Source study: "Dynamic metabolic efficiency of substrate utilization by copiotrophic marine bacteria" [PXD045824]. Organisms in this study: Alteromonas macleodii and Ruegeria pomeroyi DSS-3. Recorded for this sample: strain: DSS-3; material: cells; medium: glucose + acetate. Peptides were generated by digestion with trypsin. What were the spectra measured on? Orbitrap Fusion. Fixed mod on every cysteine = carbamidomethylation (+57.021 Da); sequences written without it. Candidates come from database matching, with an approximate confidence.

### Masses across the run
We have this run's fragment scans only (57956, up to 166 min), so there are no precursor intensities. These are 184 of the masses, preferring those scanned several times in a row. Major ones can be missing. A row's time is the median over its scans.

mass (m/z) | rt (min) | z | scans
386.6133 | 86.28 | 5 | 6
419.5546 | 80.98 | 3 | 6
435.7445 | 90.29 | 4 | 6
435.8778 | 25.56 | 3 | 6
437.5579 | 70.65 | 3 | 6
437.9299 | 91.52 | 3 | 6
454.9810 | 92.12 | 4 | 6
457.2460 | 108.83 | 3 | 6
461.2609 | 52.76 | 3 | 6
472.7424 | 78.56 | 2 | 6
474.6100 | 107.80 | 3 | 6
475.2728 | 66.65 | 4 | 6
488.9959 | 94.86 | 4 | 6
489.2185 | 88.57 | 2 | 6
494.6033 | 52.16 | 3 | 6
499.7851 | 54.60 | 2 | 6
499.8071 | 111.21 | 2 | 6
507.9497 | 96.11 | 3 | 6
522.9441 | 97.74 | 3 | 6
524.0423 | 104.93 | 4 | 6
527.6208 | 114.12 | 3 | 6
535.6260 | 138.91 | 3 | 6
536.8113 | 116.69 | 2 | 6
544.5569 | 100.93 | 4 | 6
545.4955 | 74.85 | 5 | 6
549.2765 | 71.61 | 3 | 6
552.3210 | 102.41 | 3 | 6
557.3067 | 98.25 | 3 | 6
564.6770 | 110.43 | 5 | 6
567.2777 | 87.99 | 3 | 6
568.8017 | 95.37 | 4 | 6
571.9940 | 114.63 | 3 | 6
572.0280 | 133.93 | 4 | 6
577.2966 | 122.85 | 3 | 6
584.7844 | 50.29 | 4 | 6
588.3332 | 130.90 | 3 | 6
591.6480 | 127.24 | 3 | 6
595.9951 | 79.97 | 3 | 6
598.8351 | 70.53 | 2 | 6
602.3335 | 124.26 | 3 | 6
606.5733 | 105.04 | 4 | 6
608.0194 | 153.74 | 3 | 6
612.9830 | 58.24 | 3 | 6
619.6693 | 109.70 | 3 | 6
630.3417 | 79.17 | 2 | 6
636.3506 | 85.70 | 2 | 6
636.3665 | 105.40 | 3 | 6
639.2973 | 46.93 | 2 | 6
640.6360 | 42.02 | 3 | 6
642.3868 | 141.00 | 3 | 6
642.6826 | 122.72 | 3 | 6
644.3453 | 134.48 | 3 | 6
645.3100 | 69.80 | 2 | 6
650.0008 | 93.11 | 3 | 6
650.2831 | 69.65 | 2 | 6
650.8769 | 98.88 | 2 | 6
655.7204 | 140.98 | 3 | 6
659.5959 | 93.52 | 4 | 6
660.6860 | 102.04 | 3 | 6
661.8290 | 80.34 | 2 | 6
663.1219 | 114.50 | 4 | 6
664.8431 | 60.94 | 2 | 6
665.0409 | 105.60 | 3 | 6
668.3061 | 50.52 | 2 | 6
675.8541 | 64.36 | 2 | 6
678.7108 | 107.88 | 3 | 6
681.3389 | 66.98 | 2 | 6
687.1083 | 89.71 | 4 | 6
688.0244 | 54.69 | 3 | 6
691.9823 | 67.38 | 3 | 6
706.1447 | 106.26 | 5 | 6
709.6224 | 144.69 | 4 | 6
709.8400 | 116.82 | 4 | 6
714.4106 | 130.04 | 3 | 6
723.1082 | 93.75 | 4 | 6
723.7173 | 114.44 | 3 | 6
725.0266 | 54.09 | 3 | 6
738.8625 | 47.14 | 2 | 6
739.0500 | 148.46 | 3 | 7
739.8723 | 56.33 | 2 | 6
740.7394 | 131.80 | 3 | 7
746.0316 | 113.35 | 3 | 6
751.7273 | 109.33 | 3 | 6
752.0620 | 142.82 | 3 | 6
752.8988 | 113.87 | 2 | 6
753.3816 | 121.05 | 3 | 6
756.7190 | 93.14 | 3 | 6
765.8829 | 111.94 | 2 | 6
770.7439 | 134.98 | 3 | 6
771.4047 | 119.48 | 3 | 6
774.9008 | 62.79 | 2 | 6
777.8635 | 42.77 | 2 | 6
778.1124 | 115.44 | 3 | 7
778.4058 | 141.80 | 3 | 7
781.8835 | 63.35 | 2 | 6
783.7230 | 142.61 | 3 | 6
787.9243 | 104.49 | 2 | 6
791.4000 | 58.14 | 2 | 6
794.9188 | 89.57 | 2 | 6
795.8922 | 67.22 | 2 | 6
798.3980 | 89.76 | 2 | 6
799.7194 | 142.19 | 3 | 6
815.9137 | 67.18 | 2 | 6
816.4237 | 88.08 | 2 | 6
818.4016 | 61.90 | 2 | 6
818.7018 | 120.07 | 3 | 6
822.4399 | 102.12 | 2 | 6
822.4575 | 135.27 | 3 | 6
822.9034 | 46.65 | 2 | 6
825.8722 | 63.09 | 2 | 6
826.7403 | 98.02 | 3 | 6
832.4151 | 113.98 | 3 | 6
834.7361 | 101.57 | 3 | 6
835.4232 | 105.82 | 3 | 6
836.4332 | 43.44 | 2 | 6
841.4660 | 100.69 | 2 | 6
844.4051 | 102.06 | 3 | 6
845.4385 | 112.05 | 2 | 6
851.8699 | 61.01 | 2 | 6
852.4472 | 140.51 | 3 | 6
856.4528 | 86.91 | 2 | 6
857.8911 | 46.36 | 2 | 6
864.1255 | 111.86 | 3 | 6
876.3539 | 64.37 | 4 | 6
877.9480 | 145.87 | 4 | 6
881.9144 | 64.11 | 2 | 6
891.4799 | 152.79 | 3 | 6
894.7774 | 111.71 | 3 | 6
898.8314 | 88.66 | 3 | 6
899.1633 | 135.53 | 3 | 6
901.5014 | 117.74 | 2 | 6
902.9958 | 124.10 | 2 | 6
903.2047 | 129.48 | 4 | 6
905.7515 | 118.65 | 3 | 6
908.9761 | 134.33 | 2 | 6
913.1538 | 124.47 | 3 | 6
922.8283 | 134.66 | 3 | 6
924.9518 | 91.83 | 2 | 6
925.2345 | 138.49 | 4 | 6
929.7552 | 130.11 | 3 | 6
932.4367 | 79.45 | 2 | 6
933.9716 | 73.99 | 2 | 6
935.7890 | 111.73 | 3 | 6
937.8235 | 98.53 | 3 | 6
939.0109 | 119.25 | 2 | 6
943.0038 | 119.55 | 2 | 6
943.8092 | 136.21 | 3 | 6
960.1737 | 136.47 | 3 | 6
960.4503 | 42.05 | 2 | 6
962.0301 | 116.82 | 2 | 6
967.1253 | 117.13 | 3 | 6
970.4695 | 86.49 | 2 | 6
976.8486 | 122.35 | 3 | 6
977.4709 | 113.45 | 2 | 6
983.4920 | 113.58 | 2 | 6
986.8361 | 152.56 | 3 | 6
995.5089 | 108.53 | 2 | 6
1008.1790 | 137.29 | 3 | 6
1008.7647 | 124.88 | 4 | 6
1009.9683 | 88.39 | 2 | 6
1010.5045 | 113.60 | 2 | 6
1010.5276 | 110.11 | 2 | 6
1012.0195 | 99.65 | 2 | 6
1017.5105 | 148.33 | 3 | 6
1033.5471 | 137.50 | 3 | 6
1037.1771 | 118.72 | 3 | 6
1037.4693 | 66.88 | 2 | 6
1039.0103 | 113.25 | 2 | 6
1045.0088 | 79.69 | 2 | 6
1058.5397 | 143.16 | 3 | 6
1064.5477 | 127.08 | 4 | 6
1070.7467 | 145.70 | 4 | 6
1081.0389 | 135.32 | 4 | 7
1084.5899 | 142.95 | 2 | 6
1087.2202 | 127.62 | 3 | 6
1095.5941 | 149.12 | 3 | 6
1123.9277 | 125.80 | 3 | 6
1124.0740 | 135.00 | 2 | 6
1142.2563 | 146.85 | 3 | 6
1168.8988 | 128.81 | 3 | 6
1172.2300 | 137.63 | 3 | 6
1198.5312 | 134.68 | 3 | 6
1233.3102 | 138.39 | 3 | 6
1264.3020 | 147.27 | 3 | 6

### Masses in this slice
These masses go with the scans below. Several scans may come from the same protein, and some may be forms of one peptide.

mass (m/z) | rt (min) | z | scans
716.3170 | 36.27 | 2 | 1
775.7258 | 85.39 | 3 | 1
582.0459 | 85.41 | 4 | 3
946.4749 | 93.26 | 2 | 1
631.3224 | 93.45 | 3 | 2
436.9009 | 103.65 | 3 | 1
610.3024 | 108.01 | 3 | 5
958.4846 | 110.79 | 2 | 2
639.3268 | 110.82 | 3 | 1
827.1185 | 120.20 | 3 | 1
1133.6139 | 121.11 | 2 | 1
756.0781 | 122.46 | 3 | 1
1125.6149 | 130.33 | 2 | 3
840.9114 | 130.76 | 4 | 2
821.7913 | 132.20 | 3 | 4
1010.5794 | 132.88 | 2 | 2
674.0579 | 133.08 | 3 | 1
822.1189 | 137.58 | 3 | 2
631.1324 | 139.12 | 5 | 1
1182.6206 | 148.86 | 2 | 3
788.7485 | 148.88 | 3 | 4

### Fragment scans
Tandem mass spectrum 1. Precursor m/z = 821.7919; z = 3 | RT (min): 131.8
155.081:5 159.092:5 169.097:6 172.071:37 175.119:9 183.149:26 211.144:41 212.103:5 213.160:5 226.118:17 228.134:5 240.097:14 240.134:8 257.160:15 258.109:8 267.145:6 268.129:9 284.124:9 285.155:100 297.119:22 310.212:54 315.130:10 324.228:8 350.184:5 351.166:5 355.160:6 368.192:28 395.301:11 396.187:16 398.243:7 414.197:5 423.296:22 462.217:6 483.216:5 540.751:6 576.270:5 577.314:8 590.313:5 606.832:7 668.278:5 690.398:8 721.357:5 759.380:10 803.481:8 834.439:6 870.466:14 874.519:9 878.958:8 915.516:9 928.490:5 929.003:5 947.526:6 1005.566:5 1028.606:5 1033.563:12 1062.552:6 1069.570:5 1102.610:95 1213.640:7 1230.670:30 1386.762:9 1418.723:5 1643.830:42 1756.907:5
Call: NGILPIVLPQEQVDILMKDAEK (moderate, 65%); else NGILPIVLPQEQVDLLMKDAEK (very weak, 35%)
Protein: 3-isopropylmalate dehydratase small subunit (leuD, Q5LX07)
Interpreted peaks, taking the likeliest candidate: 172.071 (b2+), 257.160 (a3+), 267.145 (b3-H2O+), 268.129 (b3-NH3+), 285.155 (b3+), 310.212 (internal PIV), 324.228 (internal ILP), 355.160 (internal PQE), 398.243 (b4+), 423.296 (internal LPIV), 462.217 (y4+), 483.216 (internal PQEQ), 590.313 (y5+), 721.357 (y6+), 834.439 (y7+), 878.958 (y15++), 928.490 (y16++), 947.526 (y8+), 1028.606 (b10-NH3+), 1033.563 (y18++), 1062.552 (y9+), 1418.723 (y12+), 1643.830 (y14+), 1756.907 (y15+)
Probable second peptide in the scan: EQGVQPMALLSLMAR/2 at m/z 822.43, with 175.119 (y1+), 258.109 (b2+), 315.130 (b3+), 414.197 (b4+), 577.314 (y5+), 690.398 (y6+), 803.481 (y7+), 874.519 (y8+), 1102.610 (y10+), 1230.670 (y11+), 1386.762 (y13+)

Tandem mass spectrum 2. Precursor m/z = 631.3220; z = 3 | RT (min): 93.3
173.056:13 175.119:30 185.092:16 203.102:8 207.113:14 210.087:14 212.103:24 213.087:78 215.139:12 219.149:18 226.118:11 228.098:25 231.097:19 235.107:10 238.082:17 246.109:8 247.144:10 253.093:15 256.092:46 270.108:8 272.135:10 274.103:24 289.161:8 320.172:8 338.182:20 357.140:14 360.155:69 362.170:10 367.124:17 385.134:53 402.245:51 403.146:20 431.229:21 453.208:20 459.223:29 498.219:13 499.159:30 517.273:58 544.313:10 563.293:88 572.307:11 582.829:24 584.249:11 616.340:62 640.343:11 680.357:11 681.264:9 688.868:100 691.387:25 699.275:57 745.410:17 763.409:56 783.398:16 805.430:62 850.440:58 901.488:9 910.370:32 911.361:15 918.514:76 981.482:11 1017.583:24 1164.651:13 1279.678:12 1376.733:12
Call: DGTEIPDFVLNKPQYR (very strong, 99%)
Protein: 3-isopropylmalate dehydratase small subunit (leuD, Q5LX07)
Interpreted peaks: 173.056 (b2+), 175.119 (y1+), 185.092 (internal PD-CO), 203.102 (internal TE-CO), 213.087 (internal PD), 219.149 (internal FV-CO), 226.118 (internal PQ), 231.097 (internal TE), 246.109 (a3+), 247.144 (internal FV), 256.092 (b3-H2O+), 274.103 (b3+), 320.172 (y2-H2O+), 338.182 (y2+), 360.155 (internal PDF), 362.170 (internal DFV), 385.134 (b4-H2O+), 403.146 (b4+), 459.223 (internal PDFV), 498.219 (b5-H2O+), 563.293 (y4+), 572.307 (internal PDFVL), 582.829 (y9++), 640.343 (y10++), 680.357 (y11-NH3++), 688.868 (y11++), 691.387 (y5+), 745.410 (y12++), 805.430 (y6+), 901.488 (y7-NH3+), 918.514 (y7+), 1017.583 (y8+), 1164.651 (y9+), 1279.678 (y10+), 1376.733 (y11+)
Probable second peptide in the scan: SIHDMDPNMSFVDLNR/3 at m/z 630.95, with 289.161 (y2+), 402.245 (y3+), 453.208 (b4+), 517.273 (y4+), 584.249 (b5+), 616.340 (y5+), 699.275 (b6+), 763.409 (y6+), 850.440 (y7+), 910.370 (b8+), 981.482 (y8+)

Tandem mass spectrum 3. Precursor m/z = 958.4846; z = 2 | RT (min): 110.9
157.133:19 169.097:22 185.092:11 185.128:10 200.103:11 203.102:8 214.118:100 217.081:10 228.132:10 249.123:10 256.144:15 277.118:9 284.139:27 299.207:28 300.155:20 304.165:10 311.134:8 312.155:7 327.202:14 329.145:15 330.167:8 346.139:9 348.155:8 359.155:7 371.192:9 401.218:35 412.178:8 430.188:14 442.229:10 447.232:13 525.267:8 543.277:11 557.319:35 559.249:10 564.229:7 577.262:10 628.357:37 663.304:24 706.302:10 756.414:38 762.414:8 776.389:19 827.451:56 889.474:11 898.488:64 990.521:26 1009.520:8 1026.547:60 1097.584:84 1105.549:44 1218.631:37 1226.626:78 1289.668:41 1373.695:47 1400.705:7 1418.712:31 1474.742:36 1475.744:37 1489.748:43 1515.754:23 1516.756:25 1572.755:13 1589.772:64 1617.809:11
Call: AAAIDTFEAQAAQARPWV (very strong, 99%)
Protein: 3-isopropylmalate dehydratase small subunit (leuD, Q5LX07)
Interpreted peaks: 157.133 (internal AI-CO), 185.128 (internal AI), 200.103 (internal AQ), 214.118 (b3+), 217.081 (internal DT), 249.123 (internal TF), 256.144 (internal PW-CO), 277.118 (internal FE), 284.139 (internal PW), 299.207 (a4+), 300.155 (internal AID), 304.165 (y2+), 311.134 (internal EAQ-H2O), 312.155 (internal IDT-H2O), 327.202 (b4+), 329.145 (internal EAQ), 330.167 (internal IDT), 348.155 (internal FEA), 371.192 (internal AAID), 401.218 (y3+), 442.229 (b5+), 525.267 (b6-H2O+), 543.277 (b6+), 557.319 (y4+), 628.357 (y5+), 756.414 (y6+), 827.451 (y7+), 898.488 (y8+), 1009.520 (y9-NH3+), 1026.547 (y9+), 1097.584 (y10+), 1226.626 (y11+), 1373.695 (y12+), 1474.742 (y13+), 1475.744 (y13+ isotope), 1515.754 (b15+), 1516.756 (b15+ isotope), 1572.755 (y14-NH3+), 1589.772 (y14+)

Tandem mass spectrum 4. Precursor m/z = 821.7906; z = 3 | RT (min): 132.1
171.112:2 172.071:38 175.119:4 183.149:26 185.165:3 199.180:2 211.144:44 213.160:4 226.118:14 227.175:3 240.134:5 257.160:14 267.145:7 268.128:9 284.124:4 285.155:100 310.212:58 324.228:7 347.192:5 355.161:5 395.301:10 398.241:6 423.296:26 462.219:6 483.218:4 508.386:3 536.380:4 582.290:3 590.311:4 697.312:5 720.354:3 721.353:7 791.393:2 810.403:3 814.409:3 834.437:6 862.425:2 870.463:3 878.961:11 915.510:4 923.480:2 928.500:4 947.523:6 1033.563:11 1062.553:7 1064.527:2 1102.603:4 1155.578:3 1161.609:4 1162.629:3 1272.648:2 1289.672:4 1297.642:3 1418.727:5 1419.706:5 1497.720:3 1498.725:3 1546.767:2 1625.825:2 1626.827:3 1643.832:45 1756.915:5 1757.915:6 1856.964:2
Call: NGILPIVLPQEQVDILMKDAEK (moderate, 65%); else NGILPIVLPQEQVDLLMKDAEK (very weak, 35%)
Protein: 3-isopropylmalate dehydratase small subunit (leuD, Q5LX07)
Interpreted peaks, taking the likeliest candidate: 171.112 (internal GI), 172.071 (b2+), 183.149 (internal LP-CO), 185.165 (internal IV-CO), 199.180 (internal IL-CO), 211.144 (internal LP), 213.160 (internal IV), 226.118 (internal PQ), 227.175 (internal IL), 257.160 (a3+), 267.145 (b3-H2O+), 268.128 (b3-NH3+), 285.155 (b3+), 310.212 (internal PIV), 324.228 (internal ILP), 347.192 (y3+), 355.161 (internal PQE), 398.241 (b4+), 423.296 (internal LPIV), 462.219 (y4+), 483.218 (internal PQEQ), 582.290 (internal PQEQV), 590.311 (y5+), 697.312 (internal PQEQVD), 721.353 (y6+), 834.437 (y7+), 878.961 (y15++), 928.500 (y16++), 947.523 (y8+), 1033.563 (y18++), 1062.553 (y9+), 1161.609 (y10+), 1272.648 (y11-NH3+), 1289.672 (y11+), 1418.727 (y12+), 1546.767 (y13+), 1625.825 (y14-H2O+), 1626.827 (y14-H2O+ isotope), 1643.832 (y14+), 1756.915 (y15+), 1757.915 (y15+ isotope)

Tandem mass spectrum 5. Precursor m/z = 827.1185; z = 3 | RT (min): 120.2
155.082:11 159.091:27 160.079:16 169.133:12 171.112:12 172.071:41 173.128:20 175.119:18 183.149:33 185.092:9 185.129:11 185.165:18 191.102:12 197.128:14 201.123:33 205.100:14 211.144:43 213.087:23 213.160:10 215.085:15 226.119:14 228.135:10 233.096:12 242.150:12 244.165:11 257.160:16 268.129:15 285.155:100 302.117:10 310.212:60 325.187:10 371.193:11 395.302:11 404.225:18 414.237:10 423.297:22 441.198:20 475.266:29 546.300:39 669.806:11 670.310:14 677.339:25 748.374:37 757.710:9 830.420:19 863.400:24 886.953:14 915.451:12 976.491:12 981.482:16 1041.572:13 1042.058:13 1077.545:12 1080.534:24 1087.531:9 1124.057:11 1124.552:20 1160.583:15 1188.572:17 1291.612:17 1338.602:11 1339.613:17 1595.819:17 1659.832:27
Call: NGILPIVLPQEQVDILM[+15.9949]KDAEK (weak, 40%); else NGILPIVLPQEQVDLLM[+15.9949]KDAEK (very weak, 20%)
Protein: 3-isopropylmalate dehydratase small subunit (leuD, Q5LX07), if the peptide is right
Interpreted peaks, taking the likeliest candidate: 172.071 (b2+), 257.160 (a3+), 268.129 (b3-NH3+), 285.155 (b3+), 310.212 (internal PIV), 423.297 (internal LPIV), 830.420 (y14++), 886.953 (y15++), 1041.572 (y18++), 1160.583 (y10-NH3+), 1595.819 (y14-CH4SO+), 1659.832 (y14+)
Probable second peptide in the scan: MTSPTPIRFEMPDLDAMAAATGR/3 at m/z 827.06, with 175.119 (y1+), 233.096 (b2+), 404.225 (y4+), 475.266 (y5+), 546.300 (y6+), 677.339 (y7+), 748.374 (y8+), 863.400 (y9+), 976.491 (y10+), 1188.572 (y12+), 1291.612 (b11+)

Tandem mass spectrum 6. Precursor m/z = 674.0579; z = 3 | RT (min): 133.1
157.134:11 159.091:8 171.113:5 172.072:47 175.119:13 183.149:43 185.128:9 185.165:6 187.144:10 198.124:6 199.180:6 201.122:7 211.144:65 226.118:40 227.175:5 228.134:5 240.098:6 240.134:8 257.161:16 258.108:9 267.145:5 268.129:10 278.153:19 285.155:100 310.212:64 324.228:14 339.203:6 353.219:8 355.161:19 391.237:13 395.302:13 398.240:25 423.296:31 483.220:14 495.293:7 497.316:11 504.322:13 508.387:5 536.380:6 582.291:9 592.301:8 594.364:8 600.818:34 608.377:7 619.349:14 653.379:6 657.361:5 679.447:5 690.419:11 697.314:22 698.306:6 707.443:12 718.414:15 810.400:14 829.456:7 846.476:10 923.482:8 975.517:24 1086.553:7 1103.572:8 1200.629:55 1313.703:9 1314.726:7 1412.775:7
Call: NGILPIVLPQEQVDILMK (moderate, 65%); else NGILPIVLPQEQVDLLMK (very weak, 35%)
Protein: 3-isopropylmalate dehydratase small subunit (leuD, Q5LX07)
Interpreted peaks, taking the likeliest candidate: 171.113 (internal GI), 172.072 (b2+), 183.149 (internal LP-CO), 198.124 (internal PQ-CO), 199.180 (internal IL-CO), 211.144 (internal LP), 226.118 (internal PQ), 227.175 (internal IL), 228.134 (internal QV), 240.098 (internal QE-H2O), 257.161 (a3+), 258.108 (internal QE), 267.145 (b3-H2O+), 268.129 (b3-NH3+), 278.153 (y2+), 285.155 (b3+), 310.212 (internal PIV), 324.228 (internal ILP), 339.203 (internal LPQ), 355.161 (internal PQE), 391.237 (y3+), 398.240 (b4+), 423.296 (internal LPIV), 483.220 (internal PQEQ), 495.293 (b5+), 504.322 (y4+), 582.291 (internal PQEQV), 592.301 (y10-NH3++), 600.818 (y10++), 608.377 (b6+), 619.349 (y5+), 657.361 (y11++), 679.447 (a7+), 690.419 (b7-NH3+), 697.314 (internal PQEQVD), 707.443 (b7+), 718.414 (y6+), 829.456 (y7-NH3+), 846.476 (y7+), 975.517 (y8+), 1086.553 (y9-NH3+), 1103.572 (y9+), 1200.629 (y10+), 1313.703 (y11+), 1412.775 (y12+)

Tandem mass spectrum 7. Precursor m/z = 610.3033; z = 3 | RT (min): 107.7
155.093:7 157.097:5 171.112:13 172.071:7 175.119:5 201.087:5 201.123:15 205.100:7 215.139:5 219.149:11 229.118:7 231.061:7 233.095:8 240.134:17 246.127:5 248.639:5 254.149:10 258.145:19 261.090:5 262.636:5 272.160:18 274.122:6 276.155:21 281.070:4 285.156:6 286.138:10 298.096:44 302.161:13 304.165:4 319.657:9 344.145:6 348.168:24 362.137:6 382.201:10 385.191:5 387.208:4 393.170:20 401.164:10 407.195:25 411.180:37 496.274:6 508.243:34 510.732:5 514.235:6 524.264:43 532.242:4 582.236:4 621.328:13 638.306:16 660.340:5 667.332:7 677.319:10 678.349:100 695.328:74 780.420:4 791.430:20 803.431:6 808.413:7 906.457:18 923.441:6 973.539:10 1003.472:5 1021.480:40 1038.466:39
Call: HCLLNGLDDIGLTMEK (very strong, 99%)
Protein: 3-isopropylmalate dehydratase small subunit (leuD, Q5LX07)
Interpreted peaks: 171.112 (internal GL), 172.071 (internal NG), 201.123 (internal LD-CO), 205.100 (internal TM-CO), 215.139 (internal LT), 229.118 (internal LD), 231.061 (internal DD), 233.095 (internal TM), 246.127 (internal CL-CO), 254.149 (internal GLT-H2O), 258.145 (y2-H2O+), 261.090 (internal ME), 262.636 (b4++), 272.160 (internal GLT), 274.122 (internal CL), 276.155 (y2+), 285.156 (internal LNG), 286.138 (internal GLD), 298.096 (b2+), 302.161 (y5-H2O++), 319.657 (b5++), 344.145 (internal LDD), 348.168 (b6++), 362.137 (internal TME), 387.208 (internal CLL), 393.170 (b3-H2O+), 401.164 (internal GLDD), 407.195 (y3+), 411.180 (b3+), 508.243 (y4+), 510.732 (b9-H2O++), 524.264 (b4+), 621.328 (y5+), 638.306 (b5+), 660.340 (y6-H2O+), 667.332 (a6+), 677.319 (b6-H2O+), 678.349 (y6+), 695.328 (b6+), 780.420 (a7+), 791.430 (y7+), 808.413 (b7+), 906.457 (y8+), 923.441 (b8+), 1003.472 (y9-H2O+), 1021.480 (y9+), 1038.466 (b9+)

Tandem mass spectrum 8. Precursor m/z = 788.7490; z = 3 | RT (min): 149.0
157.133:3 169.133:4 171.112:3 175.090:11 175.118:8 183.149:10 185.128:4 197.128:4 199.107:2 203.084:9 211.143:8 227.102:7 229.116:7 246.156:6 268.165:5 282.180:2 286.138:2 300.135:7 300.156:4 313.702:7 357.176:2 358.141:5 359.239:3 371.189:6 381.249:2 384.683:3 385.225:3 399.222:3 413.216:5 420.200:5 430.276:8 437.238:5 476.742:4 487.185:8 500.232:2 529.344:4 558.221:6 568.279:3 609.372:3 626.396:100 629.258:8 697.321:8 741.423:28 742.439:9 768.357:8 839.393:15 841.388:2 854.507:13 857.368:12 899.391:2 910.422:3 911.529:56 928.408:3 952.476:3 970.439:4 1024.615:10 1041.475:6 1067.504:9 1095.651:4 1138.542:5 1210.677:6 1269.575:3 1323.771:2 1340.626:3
Call: AMPLPEMEAALDALGLDPVALAR (very strong, 98%)
Protein: Transcriptional regulator, putative (SPO1022, Q5LUN1)
Interpreted peaks: 157.133 (internal AL-CO), 169.133 (internal PV-CO), 171.112 (internal LG), 175.090 (a2+), 175.118 (y1+), 183.149 (internal PL-CO), 185.128 (internal AL), 197.128 (internal PV), 199.107 (internal PE-CO), 203.084 (b2+), 211.143 (internal PL), 227.102 (internal PE), 229.116 (internal LD), 246.156 (y2+), 268.165 (internal PVA), 286.138 (internal GLD), 300.135 (b3+), 300.156 (internal ALD), 313.702 (y6++), 357.176 (internal DALG), 358.141 (internal PEM), 359.239 (y3+), 371.189 (internal AALD), 381.249 (internal PVAL), 385.225 (a4+), 399.222 (internal LGLD), 413.216 (b4+), 430.276 (y4+), 437.238 (internal PLPE), 487.185 (internal PEME), 529.344 (y5+), 558.221 (internal PEMEA), 568.279 (internal PLPEM), 609.372 (y6-NH3+), 626.396 (y6+), 629.258 (internal PEMEAA), 697.321 (internal PLPEME), 741.423 (y7+), 854.507 (y8+), 899.391 (b8+), 911.529 (y9+), 970.439 (b9+), 1024.615 (y10+), 1041.475 (b10+), 1095.651 (y11+), 1210.677 (y12+), 1269.575 (b12+), 1323.771 (y13+), 1340.626 (b13+)

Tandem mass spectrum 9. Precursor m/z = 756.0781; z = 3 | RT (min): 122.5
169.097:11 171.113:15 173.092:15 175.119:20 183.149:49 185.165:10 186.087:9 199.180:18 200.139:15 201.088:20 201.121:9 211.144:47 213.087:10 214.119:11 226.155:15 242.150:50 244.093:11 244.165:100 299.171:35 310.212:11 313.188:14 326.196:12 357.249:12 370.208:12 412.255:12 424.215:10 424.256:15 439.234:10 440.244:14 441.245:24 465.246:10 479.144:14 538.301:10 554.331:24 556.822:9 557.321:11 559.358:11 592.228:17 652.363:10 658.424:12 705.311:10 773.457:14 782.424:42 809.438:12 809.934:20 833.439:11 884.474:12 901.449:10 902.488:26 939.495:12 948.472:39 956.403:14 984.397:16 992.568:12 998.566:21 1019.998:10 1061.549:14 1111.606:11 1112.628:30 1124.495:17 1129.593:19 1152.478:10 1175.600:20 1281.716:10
Call: IQGIAAPMPLVNIDTDM[+15.9949]IIPK (very strong, 99%)
Protein: 3-isopropylmalate dehydratase small subunit (leuD, Q5LX07)
Interpreted peaks: 226.155 (y2-H2O+), 242.150 (b2+), 244.165 (y2+), 299.171 (b3+), 310.212 (internal PLV), 313.188 (internal GIAA), 357.249 (y3+), 370.208 (internal QGIA), 412.255 (b4+), 424.256 (internal PLVN), 439.234 (internal PMPL), 479.144 (internal DTDM[+15.9949]), 554.331 (b6+), 652.363 (internal PLVNID), 782.424 (b8+), 833.439 (y7+), 884.474 (y8-CH4SO+), 948.472 (y8+), 992.568 (b10+), 1061.549 (y9+), 1111.606 (y10-CH4SO+), 1175.600 (y10+)

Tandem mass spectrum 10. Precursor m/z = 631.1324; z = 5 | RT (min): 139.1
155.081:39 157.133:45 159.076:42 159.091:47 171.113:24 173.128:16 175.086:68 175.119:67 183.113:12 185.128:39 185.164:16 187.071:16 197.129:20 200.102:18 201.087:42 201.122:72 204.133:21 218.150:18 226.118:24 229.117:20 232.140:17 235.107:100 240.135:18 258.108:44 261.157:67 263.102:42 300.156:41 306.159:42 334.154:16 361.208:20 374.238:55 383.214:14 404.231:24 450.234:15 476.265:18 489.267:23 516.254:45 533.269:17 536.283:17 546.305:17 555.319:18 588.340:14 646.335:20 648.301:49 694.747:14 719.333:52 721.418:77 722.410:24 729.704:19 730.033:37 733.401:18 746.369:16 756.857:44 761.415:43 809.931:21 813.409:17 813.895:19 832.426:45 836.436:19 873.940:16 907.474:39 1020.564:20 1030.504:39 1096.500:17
Call: not identified

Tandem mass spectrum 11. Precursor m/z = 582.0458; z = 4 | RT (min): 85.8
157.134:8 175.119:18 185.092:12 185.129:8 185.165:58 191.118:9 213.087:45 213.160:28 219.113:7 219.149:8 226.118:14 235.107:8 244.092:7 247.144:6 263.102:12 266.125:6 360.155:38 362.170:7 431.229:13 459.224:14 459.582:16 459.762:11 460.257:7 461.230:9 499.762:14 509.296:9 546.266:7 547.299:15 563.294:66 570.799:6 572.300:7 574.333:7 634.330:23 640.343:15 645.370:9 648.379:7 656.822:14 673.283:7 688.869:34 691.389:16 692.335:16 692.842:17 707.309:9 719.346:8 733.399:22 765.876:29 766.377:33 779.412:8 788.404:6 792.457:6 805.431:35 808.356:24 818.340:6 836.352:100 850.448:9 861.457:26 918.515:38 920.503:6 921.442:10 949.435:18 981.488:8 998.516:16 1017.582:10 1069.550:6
Against scan 2, this peptide measures about 433.21 Da heavier. Shared peaks include that scan's y1+, y4+, y5+, y6+, y7+, y8+, y10++ and y11++. Shifted by that mass: that scan's b3+ to 707.309 (b6+ here), b4+ to 836.352 (b7+ here).
Call: YNRDGTEIPDFVLNKPQYR (very strong, 99%)
Protein: 3-isopropylmalate dehydratase small subunit (leuD, Q5LX07)
Interpreted peaks: 175.119 (y1+), 360.155 (internal PDF), 362.170 (internal DFV), 459.224 (internal PDFV), 459.582 (y11+++), 459.762 (y7++), 509.296 (y8++), 546.266 (y4-NH3+), 563.294 (y4+), 640.343 (y10++), 688.869 (y11++), 691.389 (y5+), 707.309 (b6+), 788.404 (y6-NH3+), 805.431 (y6+), 808.356 (a7+), 818.340 (b7-H2O+), 836.352 (b7+), 918.515 (y7+), 921.442 (a8+), 949.435 (b8+), 1017.582 (y8+)

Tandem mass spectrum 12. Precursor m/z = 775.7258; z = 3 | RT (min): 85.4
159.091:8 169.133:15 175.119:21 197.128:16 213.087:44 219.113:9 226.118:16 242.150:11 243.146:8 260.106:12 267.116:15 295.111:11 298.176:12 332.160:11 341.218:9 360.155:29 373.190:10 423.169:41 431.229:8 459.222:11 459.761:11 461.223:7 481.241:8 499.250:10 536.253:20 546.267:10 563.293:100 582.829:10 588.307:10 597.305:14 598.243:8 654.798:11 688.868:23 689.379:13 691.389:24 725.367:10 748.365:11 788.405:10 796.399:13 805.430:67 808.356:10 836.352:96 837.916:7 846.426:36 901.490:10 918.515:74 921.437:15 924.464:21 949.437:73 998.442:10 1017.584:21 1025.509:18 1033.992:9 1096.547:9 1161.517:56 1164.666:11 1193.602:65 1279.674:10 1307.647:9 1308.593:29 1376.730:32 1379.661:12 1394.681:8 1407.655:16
Same neutral mass as scan 11, in a different charge state and at about the same time. The peaks in common include scan 11's y1+, y4+, y5+, y6+, y7+, y7++, y8+ and y11++.
Call: YNRDGTEIPDFVLNKPQYR (very strong, 99%)
Protein: 3-isopropylmalate dehydratase small subunit (leuD, Q5LX07)
Interpreted peaks: 175.119 (y1+), 213.087 (internal PD), 226.118 (internal PQ), 243.146 (internal NK), 260.106 (b2-H2O+), 360.155 (internal PDF), 459.222 (internal PDFV), 459.761 (y7++), 546.267 (y4-NH3+), 563.293 (y4+), 582.829 (y9++), 654.798 (b11++), 688.868 (y11++), 691.389 (y5+), 788.405 (y6-NH3+), 805.430 (y6+), 808.356 (a7+), 836.352 (b7+), 901.490 (y7-NH3+), 918.515 (y7+), 921.437 (a8+), 949.437 (b8+), 1017.584 (y8+), 1161.517 (b10+), 1279.674 (y10+), 1308.593 (b11+), 1376.730 (y11+), 1379.661 (a12+), 1407.655 (b12+)
Probable second peptide in the scan: YMQLVPVTSNPATGAAHAAEAAR/3 at m/z 776.06, with 295.111 (b2+), 423.169 (b3+), 536.253 (b4+), 588.307 (y6+), 725.367 (y7+), 924.464 (y10+), 1025.509 (y11+), 1096.547 (y12+), 1193.602 (y13+), 1307.647 (y14+), 1394.681 (y15+)

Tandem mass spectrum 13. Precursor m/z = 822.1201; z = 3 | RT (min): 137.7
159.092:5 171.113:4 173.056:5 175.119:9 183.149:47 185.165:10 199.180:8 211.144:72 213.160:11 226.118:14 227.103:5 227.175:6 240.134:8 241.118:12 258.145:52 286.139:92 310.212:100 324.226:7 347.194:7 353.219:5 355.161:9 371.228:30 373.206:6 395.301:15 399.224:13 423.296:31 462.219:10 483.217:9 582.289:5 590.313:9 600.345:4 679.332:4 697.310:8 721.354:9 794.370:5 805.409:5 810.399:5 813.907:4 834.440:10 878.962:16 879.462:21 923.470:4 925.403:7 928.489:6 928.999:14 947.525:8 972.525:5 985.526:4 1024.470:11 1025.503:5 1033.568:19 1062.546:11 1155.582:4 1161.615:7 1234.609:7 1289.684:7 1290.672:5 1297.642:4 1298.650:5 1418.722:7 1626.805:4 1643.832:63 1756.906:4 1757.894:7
Call: N[+0.9840]GILPIVLPQEQVDILMKDAEK (weak, 60%); else N[+0.9840]GILPIVLPQEQVDLLMKDAEK (very weak, 35%)
Protein: 3-isopropylmalate dehydratase small subunit (leuD, Q5LX07)
Interpreted peaks, taking the likeliest candidate: 173.056 (b2+), 258.145 (a3+), 286.139 (b3+), 310.212 (internal PIV), 324.226 (internal ILP), 347.194 (y3+), 355.161 (internal PQE), 371.228 (a4+), 399.224 (b4+), 423.296 (internal LPIV), 462.219 (y4+), 483.217 (internal PQEQ), 582.289 (internal PQEQV), 590.313 (y5+), 721.354 (y6+), 813.907 (y14-NH3++), 834.440 (y7+), 878.962 (y15++), 879.462 (y15++ isotope), 928.489 (y16++), 947.525 (y8+), 1033.568 (y18++), 1062.546 (y9+), 1161.615 (y10+), 1289.684 (y11+), 1418.722 (y12+), 1626.805 (y14-NH3+), 1643.832 (y14+), 1756.906 (y15+), 1757.894 (y15+ isotope)

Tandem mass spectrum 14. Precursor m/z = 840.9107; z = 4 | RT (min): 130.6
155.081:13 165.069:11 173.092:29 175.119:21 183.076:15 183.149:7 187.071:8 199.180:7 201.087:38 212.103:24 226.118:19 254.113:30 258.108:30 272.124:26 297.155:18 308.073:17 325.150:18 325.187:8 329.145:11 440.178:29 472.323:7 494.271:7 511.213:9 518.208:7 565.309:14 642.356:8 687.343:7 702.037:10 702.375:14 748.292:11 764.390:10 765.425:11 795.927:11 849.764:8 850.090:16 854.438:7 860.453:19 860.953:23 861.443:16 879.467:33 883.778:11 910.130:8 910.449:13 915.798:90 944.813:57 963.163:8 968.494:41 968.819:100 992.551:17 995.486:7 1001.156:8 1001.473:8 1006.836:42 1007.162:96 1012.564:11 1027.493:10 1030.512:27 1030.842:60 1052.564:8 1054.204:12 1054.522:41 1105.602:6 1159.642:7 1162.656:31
Call: EAAADASPTGAEADRIDEFAGRFPGWAELLAR (strong, 90%)
Protein: Transcriptional regulator, putative (SPO1022, Q5LUN1)
Interpreted peaks: 155.081 (internal PG), 173.092 (a2+), 175.119 (y1+), 183.076 (b2-H2O+), 187.071 (internal AD), 201.087 (b2+), 254.113 (b3-H2O+), 258.108 (internal AAD), 272.124 (b3+), 325.150 (b4-H2O+), 329.145 (internal AAAD), 440.178 (b5-H2O+), 472.323 (y4+), 511.213 (b6-H2O+), 702.037 (y18+++), 702.375 (y18+++ isotope), 795.927 (y14++), 849.764 (y23+++), 860.453 (y15++), 860.953 (y15++ isotope), 915.798 (y25+++), 944.813 (y26+++), 968.494 (y27+++), 1001.473 (b29+++), 1006.836 (y28+++), 1007.162 (y28+++ isotope), 1012.564 (y9+), 1030.512 (y29+++), 1030.842 (y29+++ isotope), 1052.564 (y18++), 1054.204 (y30+++), 1159.642 (y10+)
Probable second peptide in the scan: M[+15.9949]CPIETPEGPNIGLINSLATFAR/3 at m/z 839.75, with 308.073 (b2+), 494.271 (y4+), 518.208 (b4+), 565.309 (y5+), 765.425 (y7+), 879.467 (y8+), 992.551 (y9+), 1162.656 (y11+)

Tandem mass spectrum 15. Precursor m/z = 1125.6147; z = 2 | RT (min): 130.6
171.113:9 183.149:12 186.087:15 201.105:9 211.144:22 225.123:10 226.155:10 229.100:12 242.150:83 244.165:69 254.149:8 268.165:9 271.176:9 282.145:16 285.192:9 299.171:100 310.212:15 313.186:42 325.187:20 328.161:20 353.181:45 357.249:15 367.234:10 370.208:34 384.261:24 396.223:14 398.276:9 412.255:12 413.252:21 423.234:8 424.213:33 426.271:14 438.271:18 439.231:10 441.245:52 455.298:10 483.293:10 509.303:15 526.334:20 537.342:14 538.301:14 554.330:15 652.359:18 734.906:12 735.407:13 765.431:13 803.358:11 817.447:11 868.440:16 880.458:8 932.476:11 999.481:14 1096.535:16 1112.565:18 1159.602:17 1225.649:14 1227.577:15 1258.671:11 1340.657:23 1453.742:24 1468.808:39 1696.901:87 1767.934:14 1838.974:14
Against scan 9, this peptide measures about 16.00 Da lighter. Shared peaks include that scan's b2+, b3+, b4+, b6+, y2+ and y3+. Shifted by that mass: scan 9's y7+ to 817.447, y8+ to 932.476, y10+ to 1159.602.
Call: IQGIAAPMPLVNIDTDMIIPK (very strong, 99%)
Protein: 3-isopropylmalate dehydratase small subunit (leuD, Q5LX07)
Interpreted peaks: 171.113 (internal GI), 183.149 (internal PL-CO), 186.087 (internal QG), 201.105 (internal PM-CO), 211.144 (internal PL), 225.123 (b2-NH3+), 226.155 (y2-H2O+), 229.100 (internal PM), 242.150 (b2+), 244.165 (y2+), 271.176 (a3+), 282.145 (b3-NH3+), 299.171 (b3+), 310.212 (internal PLV), 313.186 (internal GIAA), 357.249 (y3+), 370.208 (internal QGIA), 384.261 (a4+), 412.255 (b4+), 455.298 (a5+), 483.293 (b5+), 526.334 (a6+), 537.342 (internal PLVNI), 554.330 (b6+), 734.906 (y13++), 735.407 (y13++ isotope), 817.447 (y7+), 932.476 (y8+), 1159.602 (y10+), 1258.671 (y11+), 1468.808 (y13+), 1696.901 (y15+), 1767.934 (y16+), 1838.974 (y17+)

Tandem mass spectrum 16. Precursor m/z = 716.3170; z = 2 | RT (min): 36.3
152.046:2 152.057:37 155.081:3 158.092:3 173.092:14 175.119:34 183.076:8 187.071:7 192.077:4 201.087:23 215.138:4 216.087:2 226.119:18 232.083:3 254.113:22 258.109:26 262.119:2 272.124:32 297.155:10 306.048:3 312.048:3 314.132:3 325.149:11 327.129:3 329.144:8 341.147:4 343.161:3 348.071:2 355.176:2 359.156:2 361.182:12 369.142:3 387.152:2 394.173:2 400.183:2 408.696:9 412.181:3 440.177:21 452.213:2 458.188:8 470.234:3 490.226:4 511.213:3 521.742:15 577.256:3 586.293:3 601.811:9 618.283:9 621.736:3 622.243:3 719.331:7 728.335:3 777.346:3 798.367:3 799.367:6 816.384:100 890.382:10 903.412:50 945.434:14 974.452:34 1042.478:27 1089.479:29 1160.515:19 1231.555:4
Against scan 14, the neutral mass is about 1928.99 Da lighter. Shared peaks include that scan's b2+, b3+ and y1+.
Call: EAAADASPTGAEADR (strong, 90%)
Protein: Transcriptional regulator, putative (SPO1022, Q5LUN1)
Interpreted peaks: 158.092 (y1-NH3+), 173.092 (a2+), 175.119 (y1+), 183.076 (b2-H2O+), 187.071 (internal AD), 201.087 (b2+), 254.113 (b3-H2O+), 258.109 (internal AAD), 272.124 (b3+), 325.149 (b4-H2O+), 329.144 (internal AAAD), 343.161 (b4+), 359.156 (internal TGAE), 361.182 (y3+), 387.152 (internal AEAD), 400.183 (y8-NH3++), 408.696 (y8++), 440.177 (b5-H2O+), 452.213 (y9++), 458.188 (b5+), 490.226 (y4+), 511.213 (b6-H2O+), 618.283 (y6+), 719.331 (y7+), 798.367 (y8-H2O+), 816.384 (y8+), 903.412 (y9+), 974.452 (y10+), 1089.479 (y11+), 1160.515 (y12+), 1231.555 (y13+)

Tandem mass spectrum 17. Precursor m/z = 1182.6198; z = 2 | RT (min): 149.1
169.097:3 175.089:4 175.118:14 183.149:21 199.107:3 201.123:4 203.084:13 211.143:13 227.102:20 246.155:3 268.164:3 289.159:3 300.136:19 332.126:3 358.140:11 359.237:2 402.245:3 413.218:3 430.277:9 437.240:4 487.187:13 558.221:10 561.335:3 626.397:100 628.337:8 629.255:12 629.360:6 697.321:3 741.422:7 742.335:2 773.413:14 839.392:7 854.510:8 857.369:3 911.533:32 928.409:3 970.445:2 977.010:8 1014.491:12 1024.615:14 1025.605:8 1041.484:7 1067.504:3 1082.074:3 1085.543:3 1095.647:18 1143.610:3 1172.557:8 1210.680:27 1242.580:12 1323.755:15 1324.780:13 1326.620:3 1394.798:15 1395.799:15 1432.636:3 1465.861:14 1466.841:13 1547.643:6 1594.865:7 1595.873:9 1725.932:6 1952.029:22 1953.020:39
The same neutral mass as scan 8, at another charge and at about the same time. The peaks in common include that scan's y6+, y7+, y8+, y9+, y10+, y11+, y12+ and y13+.
Call: AMPLPEMEAALDALGLDPVALAR (very strong, 99%)
Protein: Transcriptional regulator, putative (SPO1022, Q5LUN1)
Interpreted peaks: 175.089 (a2+), 175.118 (y1+), 183.149 (internal PL-CO), 199.107 (internal PE-CO), 203.084 (b2+), 211.143 (internal PL), 227.102 (internal PE), 246.155 (y2+), 268.164 (internal PVA), 300.136 (b3+), 332.126 (internal MEA), 358.140 (internal PEM), 359.237 (y3+), 413.218 (b4+), 430.277 (y4+), 437.240 (internal PLPE), 487.187 (internal PEME), 558.221 (internal PEMEA), 626.397 (y6+), 629.255 (internal PEMEAA), 697.321 (internal PLPEME), 741.422 (y7+), 854.510 (y8+), 911.533 (y9+), 970.445 (b9+), 1024.615 (y10+), 1041.484 (b10+), 1095.647 (y11+), 1210.680 (y12+), 1323.755 (y13+), 1394.798 (y14+), 1395.799 (y14+ isotope), 1594.865 (y16+), 1595.873 (y16+ isotope), 1725.932 (y17+), 1952.029 (y19+), 1953.020 (y19+ isotope)
Probable second peptide in the scan: WTLNALVSAEEMGITSANIDEMSAGTNNPEINR/3 at m/z 1183.56, with 289.159 (y2+), 402.245 (y3+), 628.337 (y5+), 1014.491 (y9+), 1172.557 (y11+), 1432.636 (y13+)

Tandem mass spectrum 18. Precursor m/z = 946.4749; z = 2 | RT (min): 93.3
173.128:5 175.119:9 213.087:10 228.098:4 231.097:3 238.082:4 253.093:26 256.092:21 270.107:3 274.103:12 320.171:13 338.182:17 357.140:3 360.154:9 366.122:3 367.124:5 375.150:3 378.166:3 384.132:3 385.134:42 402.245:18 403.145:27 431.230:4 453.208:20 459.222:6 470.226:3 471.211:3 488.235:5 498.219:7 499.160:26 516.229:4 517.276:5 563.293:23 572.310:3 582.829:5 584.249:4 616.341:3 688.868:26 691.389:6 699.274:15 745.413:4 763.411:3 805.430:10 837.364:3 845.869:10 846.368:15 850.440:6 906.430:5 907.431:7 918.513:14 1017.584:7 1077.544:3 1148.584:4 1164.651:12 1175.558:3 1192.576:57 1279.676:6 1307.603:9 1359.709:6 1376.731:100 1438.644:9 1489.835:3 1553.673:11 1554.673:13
The same neutral mass as scan 2, in a different charge state and at about the same time. Shared peaks include scan 2's y7+, y8+, y9+, y9++, y10+, y11+, y11++ and y12++.
Call: DGTEIPDFVLNKPQYR (strong, 90%)
Protein: 3-isopropylmalate dehydratase small subunit (leuD, Q5LX07)
Interpreted peaks: 175.119 (y1+), 213.087 (internal PD), 231.097 (internal TE), 256.092 (b3-H2O+), 274.103 (b3+), 320.171 (y2-H2O+), 338.182 (y2+), 360.154 (internal PDF), 375.150 (a4+), 385.134 (b4-H2O+), 403.145 (b4+), 459.222 (internal PDFV), 488.235 (a5+), 498.219 (b5-H2O+), 516.229 (b5+), 517.276 (internal KPQY), 563.293 (y4+), 572.310 (internal PDFVL), 582.829 (y9++), 688.868 (y11++), 691.389 (y5+), 745.413 (y12++), 805.430 (y6+), 918.513 (y7+), 1017.584 (y8+), 1164.651 (y9+), 1279.676 (y10+), 1359.709 (y11-NH3+), 1376.731 (y11+)
Probable second peptide in the scan: SIHDMDPNMSFVDLNR/2 at m/z 945.93, with 402.245 (y3+), 453.208 (b4+), 584.249 (b5+), 616.341 (y5+), 699.274 (b6+), 763.411 (y6+), 850.440 (y7+), 1192.576 (y10+), 1307.603 (y11+), 1438.644 (y12+), 1553.673 (y13+)

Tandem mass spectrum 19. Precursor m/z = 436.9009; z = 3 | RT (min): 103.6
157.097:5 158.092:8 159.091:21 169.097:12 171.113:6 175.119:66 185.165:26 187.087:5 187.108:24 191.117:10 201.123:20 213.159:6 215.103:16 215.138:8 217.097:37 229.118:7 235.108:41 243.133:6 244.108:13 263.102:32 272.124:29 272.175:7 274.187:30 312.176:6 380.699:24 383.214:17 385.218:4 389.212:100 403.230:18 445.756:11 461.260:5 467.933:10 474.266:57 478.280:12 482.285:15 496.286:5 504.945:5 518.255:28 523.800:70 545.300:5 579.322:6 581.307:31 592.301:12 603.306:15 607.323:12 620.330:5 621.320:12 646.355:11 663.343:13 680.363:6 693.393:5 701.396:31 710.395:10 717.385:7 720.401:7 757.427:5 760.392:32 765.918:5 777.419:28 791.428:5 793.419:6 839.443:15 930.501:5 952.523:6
Call: FDVGLPAMFRR (very strong, 99%)
Protein: Transcriptional regulator, putative (SPO1022, Q5LUN1)
Interpreted peaks: 157.097 (internal VG), 158.092 (y1-NH3+), 169.097 (internal PA), 171.113 (internal GL), 175.119 (y1+), 187.108 (internal DV-CO), 215.103 (internal DV), 235.108 (a2+), 263.102 (b2+), 272.124 (internal DVG), 380.699 (y6-NH3++), 389.212 (y6++), 445.756 (y7++), 461.260 (y3-NH3+), 474.266 (y8++), 523.800 (y9++), 581.307 (y10++), 592.301 (y4-NH3+), 603.306 (internal PAMFR), 663.343 (y5-NH3+), 680.363 (y5+), 760.392 (y6-NH3+), 777.419 (y6+), 930.501 (y8-NH3+)
Probable second peptide in the scan: LVEPLRELFKDEVR/4 at m/z 436.50, with 213.159 (b2+), 274.187 (y2+), 403.230 (y3+), 518.255 (y4+), 646.355 (y5+), 793.419 (y6+)

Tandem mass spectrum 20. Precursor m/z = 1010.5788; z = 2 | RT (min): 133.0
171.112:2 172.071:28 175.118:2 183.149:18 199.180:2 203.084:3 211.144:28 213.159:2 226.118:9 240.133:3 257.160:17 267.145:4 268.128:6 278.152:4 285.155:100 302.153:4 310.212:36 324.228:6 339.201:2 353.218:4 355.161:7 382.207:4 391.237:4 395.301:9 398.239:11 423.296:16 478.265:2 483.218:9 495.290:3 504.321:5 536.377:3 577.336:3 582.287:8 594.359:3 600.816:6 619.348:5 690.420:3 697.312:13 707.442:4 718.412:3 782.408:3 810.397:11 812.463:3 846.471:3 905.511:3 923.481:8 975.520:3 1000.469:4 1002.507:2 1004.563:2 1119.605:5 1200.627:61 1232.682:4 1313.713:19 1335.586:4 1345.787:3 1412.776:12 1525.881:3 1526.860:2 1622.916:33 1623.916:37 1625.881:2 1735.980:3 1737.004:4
Call: NGILPIVLPQEQVDILMK (moderate, 65%); else NGILPIVLPQEQVDLLMK (very weak, 35%)
Protein: 3-isopropylmalate dehydratase small subunit (leuD, Q5LX07)
Interpreted peaks, taking the likeliest candidate: 171.112 (internal GI), 172.071 (b2+), 183.149 (internal LP-CO), 211.144 (internal LP), 213.159 (internal IV), 226.118 (internal PQ), 257.160 (a3+), 267.145 (b3-H2O+), 268.128 (b3-NH3+), 278.152 (y2+), 285.155 (b3+), 310.212 (internal PIV), 324.228 (internal ILP), 339.201 (internal LPQ), 355.161 (internal PQE), 391.237 (y3+), 398.239 (b4+), 423.296 (internal LPIV), 478.265 (b5-NH3+), 483.218 (internal PQEQ), 495.290 (b5+), 504.321 (y4+), 582.287 (internal PQEQV), 600.816 (y10++), 619.348 (y5+), 690.420 (b7-NH3+), 697.312 (internal PQEQVD), 707.442 (b7+), 718.412 (y6+), 846.471 (y7+), 975.520 (y8+), 1200.627 (y10+), 1313.713 (y11+), 1412.776 (y12+), 1622.916 (y14+), 1623.916 (y14+ isotope)

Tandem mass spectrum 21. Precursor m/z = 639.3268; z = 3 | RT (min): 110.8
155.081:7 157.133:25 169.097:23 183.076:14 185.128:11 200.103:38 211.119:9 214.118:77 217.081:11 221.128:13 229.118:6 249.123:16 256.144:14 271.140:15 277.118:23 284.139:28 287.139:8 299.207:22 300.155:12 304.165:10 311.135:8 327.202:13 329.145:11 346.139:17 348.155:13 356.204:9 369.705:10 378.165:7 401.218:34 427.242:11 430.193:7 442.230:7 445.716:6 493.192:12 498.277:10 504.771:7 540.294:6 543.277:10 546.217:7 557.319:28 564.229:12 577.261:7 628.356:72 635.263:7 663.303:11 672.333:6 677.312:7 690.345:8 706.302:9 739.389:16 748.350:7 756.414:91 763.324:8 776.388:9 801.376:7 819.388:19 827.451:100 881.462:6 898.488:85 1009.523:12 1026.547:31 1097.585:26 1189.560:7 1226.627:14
The same neutral mass as scan 3, at another charge and at about the same time. The peaks in common include scan 3's y4+, y5+, y6+, y7+, y8+, y9+, y10+ and y11+.
Call: AAAIDTFEAQAAQARPWV (very strong, 99%)
Protein: 3-isopropylmalate dehydratase small subunit (leuD, Q5LX07)
Interpreted peaks: 157.133 (internal AI-CO), 185.128 (internal AI), 200.103 (internal AQ), 214.118 (b3+), 217.081 (internal DT), 221.128 (internal TF-CO), 229.118 (internal ID), 249.123 (internal TF), 256.144 (internal PW-CO), 271.140 (internal AQA), 277.118 (internal FE), 284.139 (internal PW), 299.207 (a4+), 300.155 (internal AID), 304.165 (y2+), 311.135 (internal EAQ-H2O), 327.202 (b4+), 329.145 (internal EAQ), 348.155 (internal FEA), 356.204 (internal QAR), 378.165 (internal TFE), 401.218 (y3+), 427.242 (internal AQAR), 442.230 (b5+), 493.192 (internal DTFE), 540.294 (y4-NH3+), 543.277 (b6+), 557.319 (y4+), 628.356 (y5+), 672.333 (b7-H2O+), 690.345 (b7+), 739.389 (y6-NH3+), 756.414 (y6+), 801.376 (b8-H2O+), 819.388 (b8+), 827.451 (y7+), 881.462 (y8-NH3+), 898.488 (y8+), 1009.523 (y9-NH3+), 1026.547 (y9+), 1097.585 (y10+), 1226.627 (y11+)

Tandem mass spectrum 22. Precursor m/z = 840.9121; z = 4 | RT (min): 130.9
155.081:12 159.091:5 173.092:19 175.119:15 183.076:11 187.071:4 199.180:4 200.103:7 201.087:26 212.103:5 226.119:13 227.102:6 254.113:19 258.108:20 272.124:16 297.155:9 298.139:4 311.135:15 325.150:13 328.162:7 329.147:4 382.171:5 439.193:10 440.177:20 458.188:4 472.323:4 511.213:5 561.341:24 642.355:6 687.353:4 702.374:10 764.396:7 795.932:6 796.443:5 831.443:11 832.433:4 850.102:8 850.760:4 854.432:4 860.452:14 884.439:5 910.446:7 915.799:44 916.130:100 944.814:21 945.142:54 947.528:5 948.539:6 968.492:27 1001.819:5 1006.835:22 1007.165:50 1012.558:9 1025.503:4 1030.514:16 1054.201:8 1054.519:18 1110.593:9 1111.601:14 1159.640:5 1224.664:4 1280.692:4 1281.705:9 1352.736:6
The same precursor as scan 14 and at about the same time. Shared peaks include scan 14's y14++, y15++, y25+++, y26+++, y27+++, y28+++, y29+++ and y30+++.
Call: EAAADASPTGAEADRIDEFAGRFPGWAELLAR (strong, 90%)
Protein: Transcriptional regulator, putative (SPO1022, Q5LUN1)
Interpreted peaks: 159.091 (imm. W), 173.092 (a2+), 175.119 (y1+), 183.076 (b2-H2O+), 201.087 (b2+), 254.113 (b3-H2O+), 258.108 (internal AAD), 272.124 (b3+), 325.150 (b4-H2O+), 329.147 (internal AAAD), 440.177 (b5-H2O+), 458.188 (b5+), 472.323 (y4+), 511.213 (b6-H2O+), 795.932 (y14++), 860.452 (y15++), 915.799 (y25+++), 916.130 (y25+++ isotope), 944.814 (y26+++), 945.142 (y26+++ isotope), 968.492 (y27+++), 1006.835 (y28+++), 1007.165 (y28+++ isotope), 1012.558 (y9+), 1030.514 (y29+++), 1054.201 (y30+++), 1159.640 (y10+)

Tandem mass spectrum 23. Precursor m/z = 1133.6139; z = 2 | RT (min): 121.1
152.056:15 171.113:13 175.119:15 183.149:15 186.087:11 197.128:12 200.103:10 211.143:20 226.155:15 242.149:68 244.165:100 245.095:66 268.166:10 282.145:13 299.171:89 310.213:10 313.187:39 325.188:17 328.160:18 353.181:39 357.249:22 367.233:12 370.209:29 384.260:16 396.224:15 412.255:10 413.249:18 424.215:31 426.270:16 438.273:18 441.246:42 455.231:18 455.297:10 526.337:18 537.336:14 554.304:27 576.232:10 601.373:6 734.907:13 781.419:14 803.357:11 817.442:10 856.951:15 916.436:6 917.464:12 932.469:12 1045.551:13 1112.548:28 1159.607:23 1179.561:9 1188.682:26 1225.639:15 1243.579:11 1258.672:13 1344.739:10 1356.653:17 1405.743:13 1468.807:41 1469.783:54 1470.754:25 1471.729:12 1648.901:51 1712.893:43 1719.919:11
The same neutral mass as scan 9, at another charge. A modification may sit on another residue here, which would move the fragments between the two sites. Recurring here: scan 9's b2+, b3+, b4+, y2+ and y3+.
Call: IQGIAAPM[+15.9949]PLVNIDTDMIIPK (very strong, 99%)
Protein: 3-isopropylmalate dehydratase small subunit (leuD, Q5LX07)
Interpreted peaks: 226.155 (y2-H2O+), 242.149 (b2+), 244.165 (y2+), 282.145 (b3-NH3+), 299.171 (b3+), 310.213 (internal PLV), 313.187 (internal GIAA), 357.249 (y3+), 370.209 (internal QGIA), 384.260 (a4+), 412.255 (b4+), 455.231 (internal PM[+15.9949]PL), 537.336 (internal PLVNI), 601.373 (y5+), 734.907 (y13++), 817.442 (y7+), 856.951 (y15++), 932.469 (y8+), 1045.551 (y9+), 1159.607 (y10+), 1258.672 (y11+), 1468.807 (y13+), 1648.901 (y15-CH4SO+), 1712.893 (y15+)

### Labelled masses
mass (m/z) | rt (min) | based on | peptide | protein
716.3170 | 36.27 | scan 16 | EAAADASPTGAEADR | Transcriptional regulator, putative (Q5LUN1)
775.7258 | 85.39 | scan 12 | YNRDGTEIPDFVLNKPQYR | leuD
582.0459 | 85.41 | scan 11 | YNRDGTEIPDFVLNKPQYR | leuD
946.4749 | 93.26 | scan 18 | DGTEIPDFVLNKPQYR | leuD
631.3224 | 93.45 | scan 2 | DGTEIPDFVLNKPQYR | leuD
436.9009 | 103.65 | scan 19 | FDVGLPAMFRR | Transcriptional regulator, putative (Q5LUN1)
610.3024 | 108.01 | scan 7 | HCLLNGLDDIGLTMEK | leuD
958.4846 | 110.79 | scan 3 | AAAIDTFEAQAAQARPWV | leuD
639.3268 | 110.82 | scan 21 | AAAIDTFEAQAAQARPWV | leuD
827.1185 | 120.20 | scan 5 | NGILPIVLPQEQVDILM[+15.9949]KDAEK (only a guess) | leuD, if the peptide is right
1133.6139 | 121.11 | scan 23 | IQGIAAPM[+15.9949]PLVNIDTDMIIPK | leuD
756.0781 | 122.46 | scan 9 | IQGIAAPMPLVNIDTDM[+15.9949]IIPK | leuD
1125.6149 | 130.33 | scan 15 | IQGIAAPMPLVNIDTDMIIPK | leuD
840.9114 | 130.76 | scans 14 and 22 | EAAADASPTGAEADRIDEFAGRFPGWAELLAR | Transcriptional regulator, putative (Q5LUN1)
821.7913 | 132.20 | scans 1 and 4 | NGILPIVLPQEQVDILMKDAEK (I or L uncertain) | leuD
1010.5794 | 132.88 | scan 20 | NGILPIVLPQEQVDILMK (I or L uncertain) | leuD
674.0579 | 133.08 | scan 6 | NGILPIVLPQEQVDILMK (I or L uncertain) | leuD
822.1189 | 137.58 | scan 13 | N[+0.9840]GILPIVLPQEQVDILMKDAEK (I or L uncertain) | leuD
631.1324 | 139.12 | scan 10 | no label | -
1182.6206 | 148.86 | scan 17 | AMPLPEMEAALDALGLDPVALAR | Transcriptional regulator, putative (Q5LUN1)
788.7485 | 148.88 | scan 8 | AMPLPEMEAALDALGLDPVALAR | Transcriptional regulator, putative (Q5LUN1)

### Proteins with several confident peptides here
- Scans 1, 2, 3, 4, 6, 7, 9, 11, 12, 13, 15, 18, 20, 21 and 23: 7 peptides of 3-isopropylmalate dehydratase small subunit (leuD, Q5LX07). These scans cover residues 7-27, 48-66, 114-135 and 168-201 of its 201 residues. Scan 5 may belong here too.
- Scans 8, 14, 16, 17, 19 and 22: 4 peptides of Transcriptional regulator, putative (SPO1022, Q5LUN1). These scans cover residues 79-110, 259-281 and 283-293 of its 432 residues.